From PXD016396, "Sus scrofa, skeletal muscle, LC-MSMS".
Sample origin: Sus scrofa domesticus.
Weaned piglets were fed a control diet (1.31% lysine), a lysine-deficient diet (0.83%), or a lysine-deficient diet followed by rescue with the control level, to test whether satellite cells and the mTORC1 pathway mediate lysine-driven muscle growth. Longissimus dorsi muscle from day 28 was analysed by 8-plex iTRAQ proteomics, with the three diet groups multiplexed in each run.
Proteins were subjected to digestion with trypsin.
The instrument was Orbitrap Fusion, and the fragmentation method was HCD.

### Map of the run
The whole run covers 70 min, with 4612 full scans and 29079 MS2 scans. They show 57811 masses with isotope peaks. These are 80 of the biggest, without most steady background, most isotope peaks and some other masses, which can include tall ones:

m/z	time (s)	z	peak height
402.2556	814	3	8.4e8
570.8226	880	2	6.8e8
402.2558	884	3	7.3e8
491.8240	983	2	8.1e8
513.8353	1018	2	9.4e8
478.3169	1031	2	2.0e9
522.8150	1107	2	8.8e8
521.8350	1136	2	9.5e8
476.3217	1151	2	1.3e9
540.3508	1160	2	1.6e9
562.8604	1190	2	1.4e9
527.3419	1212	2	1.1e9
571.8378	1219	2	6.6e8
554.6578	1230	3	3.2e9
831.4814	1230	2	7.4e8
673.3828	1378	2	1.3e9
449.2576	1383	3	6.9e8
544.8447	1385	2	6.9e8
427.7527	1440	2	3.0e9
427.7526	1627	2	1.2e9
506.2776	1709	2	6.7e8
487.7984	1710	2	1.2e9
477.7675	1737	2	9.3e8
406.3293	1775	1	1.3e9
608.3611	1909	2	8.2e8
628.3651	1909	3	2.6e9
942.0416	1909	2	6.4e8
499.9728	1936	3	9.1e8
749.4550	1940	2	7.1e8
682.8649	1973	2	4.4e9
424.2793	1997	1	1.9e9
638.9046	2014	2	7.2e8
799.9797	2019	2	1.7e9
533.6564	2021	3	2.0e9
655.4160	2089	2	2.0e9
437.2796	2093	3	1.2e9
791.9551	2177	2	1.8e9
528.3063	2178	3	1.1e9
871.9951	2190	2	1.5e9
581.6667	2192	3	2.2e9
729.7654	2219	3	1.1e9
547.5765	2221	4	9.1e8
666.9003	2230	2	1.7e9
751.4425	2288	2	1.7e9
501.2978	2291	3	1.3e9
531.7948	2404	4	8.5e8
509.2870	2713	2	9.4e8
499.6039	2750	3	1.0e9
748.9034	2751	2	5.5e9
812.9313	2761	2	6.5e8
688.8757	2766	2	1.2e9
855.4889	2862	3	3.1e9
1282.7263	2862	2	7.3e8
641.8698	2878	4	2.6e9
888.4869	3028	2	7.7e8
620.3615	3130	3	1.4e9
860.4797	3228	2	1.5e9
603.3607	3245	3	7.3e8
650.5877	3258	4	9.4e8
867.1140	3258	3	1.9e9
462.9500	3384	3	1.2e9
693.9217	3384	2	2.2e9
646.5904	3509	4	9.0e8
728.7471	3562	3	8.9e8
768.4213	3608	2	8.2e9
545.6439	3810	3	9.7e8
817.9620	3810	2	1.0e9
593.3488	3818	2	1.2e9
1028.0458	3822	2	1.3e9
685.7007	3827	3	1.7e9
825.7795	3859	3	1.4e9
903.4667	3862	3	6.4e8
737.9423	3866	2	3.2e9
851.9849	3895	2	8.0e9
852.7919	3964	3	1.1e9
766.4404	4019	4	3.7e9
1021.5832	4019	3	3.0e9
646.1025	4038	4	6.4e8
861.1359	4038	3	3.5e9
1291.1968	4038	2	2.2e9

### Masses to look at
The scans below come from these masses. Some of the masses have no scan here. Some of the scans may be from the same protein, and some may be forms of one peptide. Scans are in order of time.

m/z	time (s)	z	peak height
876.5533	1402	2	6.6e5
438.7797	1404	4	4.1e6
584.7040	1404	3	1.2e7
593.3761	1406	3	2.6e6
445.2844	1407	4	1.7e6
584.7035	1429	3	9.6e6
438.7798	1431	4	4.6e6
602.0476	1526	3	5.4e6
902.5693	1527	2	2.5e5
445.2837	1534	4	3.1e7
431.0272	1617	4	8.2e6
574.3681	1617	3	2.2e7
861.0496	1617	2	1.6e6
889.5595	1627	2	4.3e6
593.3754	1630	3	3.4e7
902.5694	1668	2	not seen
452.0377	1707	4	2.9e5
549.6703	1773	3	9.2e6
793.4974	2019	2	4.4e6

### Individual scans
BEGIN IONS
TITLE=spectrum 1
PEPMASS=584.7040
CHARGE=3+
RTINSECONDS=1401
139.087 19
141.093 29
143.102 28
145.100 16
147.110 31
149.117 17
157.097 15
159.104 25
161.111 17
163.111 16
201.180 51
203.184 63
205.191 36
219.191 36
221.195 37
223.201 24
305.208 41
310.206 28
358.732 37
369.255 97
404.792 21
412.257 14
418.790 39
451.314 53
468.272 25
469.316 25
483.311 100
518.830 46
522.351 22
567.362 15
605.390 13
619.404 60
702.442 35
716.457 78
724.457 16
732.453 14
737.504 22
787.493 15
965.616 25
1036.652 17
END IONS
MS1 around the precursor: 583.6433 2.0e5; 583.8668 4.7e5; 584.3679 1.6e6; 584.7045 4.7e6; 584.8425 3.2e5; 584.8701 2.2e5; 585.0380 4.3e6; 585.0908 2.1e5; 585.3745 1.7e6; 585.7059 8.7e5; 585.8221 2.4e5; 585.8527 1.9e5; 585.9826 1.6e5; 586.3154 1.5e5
Peptide candidates: {"[+304.2054]-K[+304.2054]VEAPPAK[+304.2054]": 0.99}
Source protein: Titin (A0A480SN35)
Fragment ions: [(305.208, "intact tag"), (310.206, "y3²⁺"), (358.732, "y4²⁺"), (369.255, "b1²⁺"), (418.790, "b2²⁺"), (451.314, "y1"), (483.311, "b3²⁺"), (518.830, "b4²⁺"), (522.351, "y2"), (567.362, "b5²⁺"), (619.404, "y3"), (716.457, "y4"), (737.504, "b1"), (787.493, "y5"), (965.616, "b3"), (1036.652, "b4")]

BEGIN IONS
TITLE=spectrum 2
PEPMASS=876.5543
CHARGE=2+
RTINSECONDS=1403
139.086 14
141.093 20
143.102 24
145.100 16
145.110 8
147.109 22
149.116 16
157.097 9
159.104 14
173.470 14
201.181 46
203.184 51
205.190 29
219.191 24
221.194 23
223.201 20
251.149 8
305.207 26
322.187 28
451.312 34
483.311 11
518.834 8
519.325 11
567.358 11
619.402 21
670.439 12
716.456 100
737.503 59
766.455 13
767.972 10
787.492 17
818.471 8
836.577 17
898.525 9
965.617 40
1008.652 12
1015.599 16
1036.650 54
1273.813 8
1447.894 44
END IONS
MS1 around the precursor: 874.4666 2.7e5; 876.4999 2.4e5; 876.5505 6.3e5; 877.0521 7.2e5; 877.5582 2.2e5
Same neutral mass as scan 1, at another charge and at about the same time. The peaks in common include that scan's b3, b4, b4²⁺, b5²⁺, y1, y3, y4 and y5.
Peptide candidates: {"[+304.2054]-K[+304.2054]VEAPPAK[+304.2054]": 0.99}
Source protein: Titin (A0A480SN35)
Fragment ions: [(451.312, "y1"), (518.834, "b4²⁺"), (567.358, "b5²⁺"), (619.402, "y3"), (716.456, "y4"), (737.503, "b1"), (787.492, "y5"), (836.577, "b2"), (898.525, "y6-H2O"), (965.617, "b3"), (1008.652, "a4"), (1015.599, "y7"), (1036.650, "b4")]

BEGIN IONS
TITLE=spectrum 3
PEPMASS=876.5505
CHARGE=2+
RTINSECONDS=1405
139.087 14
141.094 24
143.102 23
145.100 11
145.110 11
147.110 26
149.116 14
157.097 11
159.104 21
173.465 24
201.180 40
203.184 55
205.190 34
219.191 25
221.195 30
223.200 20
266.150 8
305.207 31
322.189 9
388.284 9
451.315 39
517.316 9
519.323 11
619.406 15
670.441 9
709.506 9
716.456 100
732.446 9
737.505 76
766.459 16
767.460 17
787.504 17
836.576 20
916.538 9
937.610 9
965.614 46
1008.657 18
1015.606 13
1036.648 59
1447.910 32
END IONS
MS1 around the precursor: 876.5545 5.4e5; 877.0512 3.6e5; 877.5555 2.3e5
The same neutral mass as scan 1, at another charge and at about the same time. Recurring here: that scan's b1, b3, b4, y1, y3, y4 and y5.
Peptide candidates: {"[+304.2054]-K[+304.2054]VEAPPAK[+304.2054]": 0.99}
Source protein: Titin (A0A480SN35)
Fragment ions: [(266.150, "internal-APP"), (451.315, "y1"), (619.406, "y3"), (709.506, "a1"), (716.456, "y4"), (737.505, "b1"), (787.504, "y5"), (836.576, "b2"), (916.538, "y6"), (937.610, "a3"), (965.614, "b3"), (1008.657, "a4"), (1015.606, "y7"), (1036.648, "b4")]

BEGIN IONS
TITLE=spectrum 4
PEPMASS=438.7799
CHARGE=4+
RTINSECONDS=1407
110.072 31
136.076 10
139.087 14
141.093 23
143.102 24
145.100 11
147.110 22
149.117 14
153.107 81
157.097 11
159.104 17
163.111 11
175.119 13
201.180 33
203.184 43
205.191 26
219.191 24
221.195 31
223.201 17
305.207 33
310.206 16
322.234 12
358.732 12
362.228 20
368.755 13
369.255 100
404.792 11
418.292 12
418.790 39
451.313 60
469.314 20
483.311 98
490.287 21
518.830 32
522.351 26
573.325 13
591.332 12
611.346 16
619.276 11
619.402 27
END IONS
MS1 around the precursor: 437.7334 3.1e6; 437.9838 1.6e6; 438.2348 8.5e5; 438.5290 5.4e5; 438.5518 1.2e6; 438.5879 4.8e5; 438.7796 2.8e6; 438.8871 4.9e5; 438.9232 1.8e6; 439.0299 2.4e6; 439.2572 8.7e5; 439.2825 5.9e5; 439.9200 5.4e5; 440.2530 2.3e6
The same neutral mass as scan 1, in a different charge state and at about the same time. The peaks in common include that scan's b2²⁺, b3²⁺, b4²⁺, y1, y2, y3, y3²⁺ and y4²⁺.
Peptide candidates: {"[+304.2054]-K[+304.2054]VEAPPAK[+304.2054]": 0.99}
Source protein: Titin (A0A480SN35)
Fragment ions: [(305.207, "intact tag"), (310.206, "y3²⁺"), (358.732, "y4²⁺"), (369.255, "b1²⁺"), (418.790, "b2²⁺"), (451.313, "y1"), (483.311, "b3²⁺"), (518.830, "b4²⁺"), (522.351, "y2"), (619.402, "y3")]

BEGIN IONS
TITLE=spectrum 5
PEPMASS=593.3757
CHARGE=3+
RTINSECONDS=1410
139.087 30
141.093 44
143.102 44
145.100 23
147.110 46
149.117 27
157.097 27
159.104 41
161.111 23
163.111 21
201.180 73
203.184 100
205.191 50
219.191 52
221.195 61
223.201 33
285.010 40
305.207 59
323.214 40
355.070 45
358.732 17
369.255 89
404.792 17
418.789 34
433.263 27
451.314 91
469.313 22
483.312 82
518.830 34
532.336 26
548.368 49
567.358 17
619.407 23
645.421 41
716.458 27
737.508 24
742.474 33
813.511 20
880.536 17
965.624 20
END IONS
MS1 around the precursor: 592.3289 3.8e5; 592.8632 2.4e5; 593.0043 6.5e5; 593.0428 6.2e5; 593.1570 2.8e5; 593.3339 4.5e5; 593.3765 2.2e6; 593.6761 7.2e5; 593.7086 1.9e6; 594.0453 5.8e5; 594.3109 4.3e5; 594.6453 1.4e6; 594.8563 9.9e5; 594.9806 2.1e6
Peptide candidates: {"[+304.2054]-K[+304.2054]VEAPPPK[+304.2054]": 0.99}
Source protein: Titin (A0A480SN35)
Fragment ions: [(323.214, "y3²⁺"), (369.255, "b1²⁺"), (418.789, "b2²⁺"), (451.314, "y1"), (483.312, "b3²⁺"), (518.830, "b4²⁺"), (548.368, "y2"), (567.358, "b5²⁺"), (645.421, "y3"), (737.508, "b1"), (742.474, "y4"), (813.511, "y5"), (965.624, "b3")]

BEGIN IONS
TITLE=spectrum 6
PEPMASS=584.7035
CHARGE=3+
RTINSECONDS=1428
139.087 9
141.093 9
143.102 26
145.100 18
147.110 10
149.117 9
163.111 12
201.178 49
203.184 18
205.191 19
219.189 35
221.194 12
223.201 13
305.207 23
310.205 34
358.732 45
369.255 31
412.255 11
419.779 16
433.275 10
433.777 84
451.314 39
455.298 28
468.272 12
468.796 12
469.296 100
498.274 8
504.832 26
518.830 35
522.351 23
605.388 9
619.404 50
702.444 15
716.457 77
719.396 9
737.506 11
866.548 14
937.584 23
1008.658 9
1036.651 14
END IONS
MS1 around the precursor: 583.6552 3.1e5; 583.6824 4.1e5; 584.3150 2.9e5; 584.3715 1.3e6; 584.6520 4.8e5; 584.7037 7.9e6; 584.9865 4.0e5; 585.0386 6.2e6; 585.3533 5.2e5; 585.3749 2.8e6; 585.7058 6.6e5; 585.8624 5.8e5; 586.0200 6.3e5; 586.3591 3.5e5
Same precursor as scan 1 and at about the same time. Recurring here: that scan's b4, b4²⁺, y1, y2, y3, y3²⁺, y4 and y4²⁺.
Peptide candidates: {"[+304.2054]-K[+304.2054]VEAPPAK[+304.2054]": 0.90, "[+304.2054]-K[+304.2054]EVAPPAK[+304.2054]": 0.10}
Source protein: Titin (A0A480SN35)
Fragment ions, assuming the first: [(305.207, "intact tag"), (310.205, "y3²⁺"), (358.732, "y4²⁺"), (369.255, "b1²⁺"), (451.314, "y1"), (518.830, "b4²⁺"), (522.351, "y2"), (619.404, "y3"), (716.457, "y4"), (737.506, "b1"), (1008.658, "a4"), (1036.651, "b4")]

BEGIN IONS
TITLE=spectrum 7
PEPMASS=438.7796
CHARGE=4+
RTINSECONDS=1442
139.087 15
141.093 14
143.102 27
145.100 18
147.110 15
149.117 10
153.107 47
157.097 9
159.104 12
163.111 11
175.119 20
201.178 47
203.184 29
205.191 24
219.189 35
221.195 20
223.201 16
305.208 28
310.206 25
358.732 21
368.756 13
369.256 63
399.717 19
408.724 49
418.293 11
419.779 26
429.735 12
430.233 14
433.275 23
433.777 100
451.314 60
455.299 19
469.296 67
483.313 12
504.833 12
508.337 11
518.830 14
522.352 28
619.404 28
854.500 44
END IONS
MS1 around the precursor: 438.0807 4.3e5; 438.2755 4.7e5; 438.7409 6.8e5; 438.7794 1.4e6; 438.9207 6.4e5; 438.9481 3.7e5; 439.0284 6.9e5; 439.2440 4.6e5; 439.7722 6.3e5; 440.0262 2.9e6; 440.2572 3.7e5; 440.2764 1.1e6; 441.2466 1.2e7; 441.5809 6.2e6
Same neutral mass as scan 6, at another charge and at about the same time. Shared peaks include that scan's b1²⁺, b4²⁺, y1, y2, y3, y3²⁺ and y4²⁺.
Peptide candidates: {"[+304.2054]-K[+304.2054]VEAPPAK[+304.2054]": 0.99}
Source protein: Titin (A0A480SN35)
Fragment ions: [(310.206, "y3²⁺"), (358.732, "y4²⁺"), (369.256, "b1²⁺"), (451.314, "y1"), (483.313, "b3²⁺"), (518.830, "b4²⁺"), (522.352, "y2"), (619.404, "y3")]

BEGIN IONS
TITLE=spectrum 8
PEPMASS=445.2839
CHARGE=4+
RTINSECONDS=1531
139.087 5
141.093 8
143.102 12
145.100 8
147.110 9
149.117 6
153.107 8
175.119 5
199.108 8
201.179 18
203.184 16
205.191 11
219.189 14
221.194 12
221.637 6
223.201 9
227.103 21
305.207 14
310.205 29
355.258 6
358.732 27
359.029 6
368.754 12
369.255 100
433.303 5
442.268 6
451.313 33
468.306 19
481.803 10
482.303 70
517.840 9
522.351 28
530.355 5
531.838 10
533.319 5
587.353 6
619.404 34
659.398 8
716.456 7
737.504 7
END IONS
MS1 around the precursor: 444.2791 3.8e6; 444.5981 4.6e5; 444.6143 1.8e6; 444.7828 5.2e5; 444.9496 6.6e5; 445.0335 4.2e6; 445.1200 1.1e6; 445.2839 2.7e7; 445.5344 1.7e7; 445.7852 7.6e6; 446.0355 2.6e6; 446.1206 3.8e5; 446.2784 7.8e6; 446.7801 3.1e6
Peptide candidates: {"[+304.2054]-K[+304.2054]PEVPPAK[+304.2054]": 0.95}
Source protein: Titin (A0A480SN35)
Fragment ions: [(227.103, "internal-PE"), (310.205, "y3²⁺"), (358.732, "y4²⁺"), (369.255, "b1²⁺"), (433.303, "y1-H2O"), (451.313, "y1"), (482.303, "b3²⁺"), (522.351, "y2"), (531.838, "b4²⁺"), (619.404, "y3"), (716.456, "y4"), (737.504, "b1")]

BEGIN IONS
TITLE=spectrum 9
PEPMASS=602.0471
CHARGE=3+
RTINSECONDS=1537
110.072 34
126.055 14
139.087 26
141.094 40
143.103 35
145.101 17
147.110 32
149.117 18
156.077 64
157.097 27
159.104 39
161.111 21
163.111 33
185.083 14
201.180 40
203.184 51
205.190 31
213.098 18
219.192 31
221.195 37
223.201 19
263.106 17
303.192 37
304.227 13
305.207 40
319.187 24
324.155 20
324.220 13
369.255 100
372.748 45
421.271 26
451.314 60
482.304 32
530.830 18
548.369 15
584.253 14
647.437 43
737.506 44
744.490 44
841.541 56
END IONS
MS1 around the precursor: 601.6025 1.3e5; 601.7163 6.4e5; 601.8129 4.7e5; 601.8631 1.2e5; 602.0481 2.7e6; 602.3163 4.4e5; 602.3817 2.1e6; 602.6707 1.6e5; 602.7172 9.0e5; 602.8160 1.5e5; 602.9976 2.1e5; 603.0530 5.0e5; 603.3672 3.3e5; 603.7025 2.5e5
Peptide candidates: {"[+304.2054]-K[+304.2054]PEPPPVK[+304.2054]": 0.95}
Source protein: Titin (A0A480SN35)
Fragment ions: [(324.155, "internal-PEP"), (324.220, "y3²⁺"), (369.255, "b1²⁺"), (372.748, "y4²⁺"), (421.271, "y5²⁺"), (451.314, "y1"), (482.304, "b3²⁺"), (530.830, "b4²⁺"), (647.437, "y3"), (737.506, "b1"), (744.490, "y4"), (841.541, "y5")]

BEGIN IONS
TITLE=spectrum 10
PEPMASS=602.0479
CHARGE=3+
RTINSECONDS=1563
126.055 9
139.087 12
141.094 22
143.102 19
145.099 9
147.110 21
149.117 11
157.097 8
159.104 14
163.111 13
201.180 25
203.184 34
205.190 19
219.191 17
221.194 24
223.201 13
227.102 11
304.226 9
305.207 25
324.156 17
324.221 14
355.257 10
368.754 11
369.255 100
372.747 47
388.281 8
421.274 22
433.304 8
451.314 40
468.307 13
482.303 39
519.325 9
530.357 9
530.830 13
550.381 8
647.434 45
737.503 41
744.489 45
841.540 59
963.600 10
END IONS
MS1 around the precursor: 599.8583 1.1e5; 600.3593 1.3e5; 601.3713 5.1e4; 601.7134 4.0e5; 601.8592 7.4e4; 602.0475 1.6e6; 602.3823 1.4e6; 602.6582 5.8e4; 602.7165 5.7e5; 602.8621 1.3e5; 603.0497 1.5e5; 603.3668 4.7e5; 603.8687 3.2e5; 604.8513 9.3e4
The same precursor as scan 9 and at about the same time. Shared peaks include that scan's b4²⁺, y1, y3, y3²⁺, y4, y4²⁺, y5 and y5²⁺.
Peptide candidates: {"[+304.2054]-K[+304.2054]PEPPPVK[+304.2054]": 0.99}
Source protein: Titin (A0A480SN35)
Fragment ions: [(227.102, "internal-PE"), (324.156, "internal-PEP"), (324.221, "y3²⁺"), (369.255, "b1²⁺"), (372.747, "y4²⁺"), (421.274, "y5²⁺"), (433.304, "y1-H2O"), (451.314, "y1"), (482.303, "b3²⁺"), (530.830, "b4²⁺"), (550.381, "y2"), (647.434, "y3"), (737.503, "b1"), (744.489, "y4"), (841.540, "y5"), (963.600, "b3")]

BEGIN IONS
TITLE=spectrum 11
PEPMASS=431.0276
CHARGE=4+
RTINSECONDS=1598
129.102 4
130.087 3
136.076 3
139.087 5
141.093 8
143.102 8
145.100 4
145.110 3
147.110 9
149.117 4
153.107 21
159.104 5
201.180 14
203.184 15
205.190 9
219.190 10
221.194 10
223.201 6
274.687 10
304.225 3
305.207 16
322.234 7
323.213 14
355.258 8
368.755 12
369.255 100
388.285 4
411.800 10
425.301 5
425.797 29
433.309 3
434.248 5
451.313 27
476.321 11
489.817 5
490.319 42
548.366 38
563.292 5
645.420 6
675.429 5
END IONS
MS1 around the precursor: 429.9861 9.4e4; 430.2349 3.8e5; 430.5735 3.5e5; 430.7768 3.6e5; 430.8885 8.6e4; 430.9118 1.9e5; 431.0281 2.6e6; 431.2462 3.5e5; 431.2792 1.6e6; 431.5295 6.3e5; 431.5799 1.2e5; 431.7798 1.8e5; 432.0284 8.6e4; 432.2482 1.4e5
Peptide candidates: {"[+304.2054]-K[+304.2054]IEPPPK[+304.2054]": 0.99}
Source protein: Titin (A0A480SN35)
Fragment ions: [(274.687, "y2²⁺"), (305.207, "intact tag"), (323.213, "y3²⁺"), (369.255, "b1²⁺"), (425.797, "b2²⁺"), (451.313, "y1"), (490.319, "b3²⁺"), (548.366, "y2"), (645.420, "y3")]

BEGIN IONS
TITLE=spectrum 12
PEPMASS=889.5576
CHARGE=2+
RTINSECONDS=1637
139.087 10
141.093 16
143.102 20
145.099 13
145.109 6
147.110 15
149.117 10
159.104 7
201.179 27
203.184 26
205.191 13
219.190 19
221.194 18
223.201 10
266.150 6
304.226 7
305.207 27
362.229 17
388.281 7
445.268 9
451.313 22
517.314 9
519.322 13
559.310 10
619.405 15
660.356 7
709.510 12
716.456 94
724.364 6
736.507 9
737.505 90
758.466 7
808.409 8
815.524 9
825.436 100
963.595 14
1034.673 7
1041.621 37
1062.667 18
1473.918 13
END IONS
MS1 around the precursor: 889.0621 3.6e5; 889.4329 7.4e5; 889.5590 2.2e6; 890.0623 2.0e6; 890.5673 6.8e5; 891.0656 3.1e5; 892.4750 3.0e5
The same neutral mass as scan 8, in a different charge state, but 2 min later. Recurring here: that scan's b1, y1, y3 and y4.
Peptide candidates: {"[+304.2054]-K[+304.2054]PEVPPAK[+304.2054]": 0.90}
Source protein: Titin (A0A480SN35)
Fragment ions: [(266.150, "internal-PPA"), (451.313, "y1"), (619.405, "y3"), (709.510, "a1"), (716.456, "y4"), (737.505, "b1"), (815.524, "y5"), (963.595, "b3"), (1034.673, "a4"), (1041.621, "y7"), (1062.667, "b4")]

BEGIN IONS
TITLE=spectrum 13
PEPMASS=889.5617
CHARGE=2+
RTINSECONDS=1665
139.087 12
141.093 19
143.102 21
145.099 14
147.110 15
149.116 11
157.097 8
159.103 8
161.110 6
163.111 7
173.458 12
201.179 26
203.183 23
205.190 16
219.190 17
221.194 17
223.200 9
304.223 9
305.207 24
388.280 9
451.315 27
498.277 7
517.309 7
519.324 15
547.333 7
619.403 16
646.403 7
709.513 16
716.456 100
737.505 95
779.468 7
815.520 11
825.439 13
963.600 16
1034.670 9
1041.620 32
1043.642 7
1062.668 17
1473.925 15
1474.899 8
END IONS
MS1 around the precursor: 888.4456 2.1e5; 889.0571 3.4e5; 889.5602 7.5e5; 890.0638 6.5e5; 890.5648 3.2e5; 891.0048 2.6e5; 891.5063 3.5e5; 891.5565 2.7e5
The same neutral mass as scan 8, at another charge, but 2 min later. The peaks in common include that scan's b1, y1, y3 and y4.
Peptide candidates: {"[+304.2054]-K[+304.2054]PEVPPAK[+304.2054]": 0.99}
Source protein: Titin (A0A480SN35)
Fragment ions: [(451.315, "y1"), (619.403, "y3"), (709.513, "a1"), (716.456, "y4"), (737.505, "b1"), (815.520, "y5"), (963.600, "b3"), (1034.670, "a4"), (1041.620, "y7"), (1062.668, "b4")]

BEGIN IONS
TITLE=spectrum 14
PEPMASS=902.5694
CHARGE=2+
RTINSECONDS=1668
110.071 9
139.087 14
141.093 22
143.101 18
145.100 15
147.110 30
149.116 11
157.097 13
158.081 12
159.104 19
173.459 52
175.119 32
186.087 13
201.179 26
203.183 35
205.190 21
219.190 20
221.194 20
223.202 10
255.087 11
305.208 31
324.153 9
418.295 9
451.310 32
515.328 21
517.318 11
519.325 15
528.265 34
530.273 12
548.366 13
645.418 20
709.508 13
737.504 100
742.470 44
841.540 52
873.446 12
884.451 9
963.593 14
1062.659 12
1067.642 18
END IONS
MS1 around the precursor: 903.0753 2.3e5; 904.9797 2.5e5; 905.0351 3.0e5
Peptide candidates: {"[+304.2054]-K[+304.2054]PEVPPPK[+304.2054]": 0.99}
Source protein: Titin (A0A480SN35)
Fragment ions: [(305.208, "intact tag"), (451.310, "y1"), (548.366, "y2"), (645.418, "y3"), (709.508, "a1"), (737.504, "b1"), (742.470, "y4"), (841.540, "y5"), (963.593, "b3"), (1062.659, "b4"), (1067.642, "y7")]

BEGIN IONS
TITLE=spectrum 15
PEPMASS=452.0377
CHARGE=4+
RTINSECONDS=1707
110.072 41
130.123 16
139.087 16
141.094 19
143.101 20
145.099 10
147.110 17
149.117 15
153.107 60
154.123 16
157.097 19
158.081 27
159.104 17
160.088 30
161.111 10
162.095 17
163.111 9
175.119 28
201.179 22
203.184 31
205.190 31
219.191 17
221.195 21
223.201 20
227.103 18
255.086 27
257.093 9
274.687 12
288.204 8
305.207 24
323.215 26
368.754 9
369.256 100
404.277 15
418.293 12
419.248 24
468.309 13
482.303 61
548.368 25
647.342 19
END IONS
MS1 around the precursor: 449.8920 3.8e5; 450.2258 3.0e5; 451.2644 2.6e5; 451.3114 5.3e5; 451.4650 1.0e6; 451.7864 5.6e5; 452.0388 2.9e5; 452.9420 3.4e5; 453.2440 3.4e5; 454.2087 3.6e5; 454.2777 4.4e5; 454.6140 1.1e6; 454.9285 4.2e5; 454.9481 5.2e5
Peptide candidates: {"[+304.2054]-K[+304.2054]APASPPPK[+304.2054]": 0.40, "[+304.2054]-K[+304.2054]PEVPPPK[+304.2054] at M+1": 0.15}
Fragment ions, assuming the first: [(274.687, "y2²⁺"), (323.215, "y3²⁺"), (369.256, "b1²⁺"), (548.368, "y2")]

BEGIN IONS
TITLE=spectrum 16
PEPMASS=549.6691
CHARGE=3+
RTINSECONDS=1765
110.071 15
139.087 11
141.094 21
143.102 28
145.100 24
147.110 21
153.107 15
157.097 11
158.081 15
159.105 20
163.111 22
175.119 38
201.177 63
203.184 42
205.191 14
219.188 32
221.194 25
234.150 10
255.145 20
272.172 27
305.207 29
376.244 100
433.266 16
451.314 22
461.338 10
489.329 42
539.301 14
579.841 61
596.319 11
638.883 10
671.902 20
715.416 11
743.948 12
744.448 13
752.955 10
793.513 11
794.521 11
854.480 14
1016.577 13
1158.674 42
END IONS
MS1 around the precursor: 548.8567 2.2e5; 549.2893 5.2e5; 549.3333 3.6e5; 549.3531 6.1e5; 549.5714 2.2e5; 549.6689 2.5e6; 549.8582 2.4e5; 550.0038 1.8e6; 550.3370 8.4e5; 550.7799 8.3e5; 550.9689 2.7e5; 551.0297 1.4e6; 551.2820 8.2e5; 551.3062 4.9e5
Peptide candidates: {"[+304.2054]-AIPEEK[+304.2054]VPR": 0.99}
Source protein: Titin (A0A480SN35)
Fragment ions: [(175.119, "y1"), (255.145, "y2-NH3"), (272.172, "y2"), (376.244, "b1"), (461.338, "a2"), (489.329, "b2"), (579.841, "y7²⁺"), (638.883, "b6²⁺"), (715.416, "b4"), (1158.674, "y7")]

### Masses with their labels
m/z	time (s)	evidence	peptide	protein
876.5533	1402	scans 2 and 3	[+304.2054]-K[+304.2054]VEAPPAK[+304.2054]	Titin (A0A480SN35)
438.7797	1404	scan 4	[+304.2054]-K[+304.2054]VEAPPAK[+304.2054]	Titin (A0A480SN35)
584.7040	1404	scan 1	[+304.2054]-K[+304.2054]VEAPPAK[+304.2054]	Titin (A0A480SN35)
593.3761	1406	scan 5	[+304.2054]-K[+304.2054]VEAPPPK[+304.2054]	Titin (A0A480SN35)
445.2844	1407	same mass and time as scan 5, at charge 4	[+304.2054]-K[+304.2054]VEAPPPK[+304.2054]	Titin (A0A480SN35)
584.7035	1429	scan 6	[+304.2054]-K[+304.2054]VEAPPAK[+304.2054]	Titin (A0A480SN35)
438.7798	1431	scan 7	[+304.2054]-K[+304.2054]VEAPPAK[+304.2054]	Titin (A0A480SN35)
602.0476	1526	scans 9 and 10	[+304.2054]-K[+304.2054]PEPPPVK[+304.2054]	Titin (A0A480SN35)
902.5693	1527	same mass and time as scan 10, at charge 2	[+304.2054]-K[+304.2054]PEPPPVK[+304.2054]	Titin (A0A480SN35)
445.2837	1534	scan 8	[+304.2054]-K[+304.2054]PEVPPAK[+304.2054]	Titin (A0A480SN35)
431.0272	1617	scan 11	[+304.2054]-K[+304.2054]IEPPPK[+304.2054]	Titin (A0A480SN35)
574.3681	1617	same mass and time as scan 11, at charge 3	[+304.2054]-K[+304.2054]IEPPPK[+304.2054]	Titin (A0A480SN35)
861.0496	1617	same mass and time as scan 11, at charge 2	[+304.2054]-K[+304.2054]IEPPPK[+304.2054]	Titin (A0A480SN35)
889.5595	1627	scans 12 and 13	[+304.2054]-K[+304.2054]PEVPPAK[+304.2054]	Titin (A0A480SN35)
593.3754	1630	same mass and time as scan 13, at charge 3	[+304.2054]-K[+304.2054]PEVPPAK[+304.2054]	Titin (A0A480SN35)
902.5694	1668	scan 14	[+304.2054]-K[+304.2054]PEVPPPK[+304.2054]	Titin (A0A480SN35)
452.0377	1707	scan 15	[+304.2054]-K[+304.2054]APASPPPK[+304.2054] (only a guess)	-
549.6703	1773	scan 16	[+304.2054]-AIPEEK[+304.2054]VPR	Titin (A0A480SN35)
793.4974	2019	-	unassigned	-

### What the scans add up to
- Scans 1, 2, 3, 4, 5, 6, 7, 8, 9, 10, 11, 12, 13, 14 and 16: 7 peptides of Titin (A0A480SN35). These scans cover residues 4750-4756, 5007-5015, 5199-5206, 5255-5262, 5402-5409, 5458-5465 and 5542-5549 of its 28113 residues.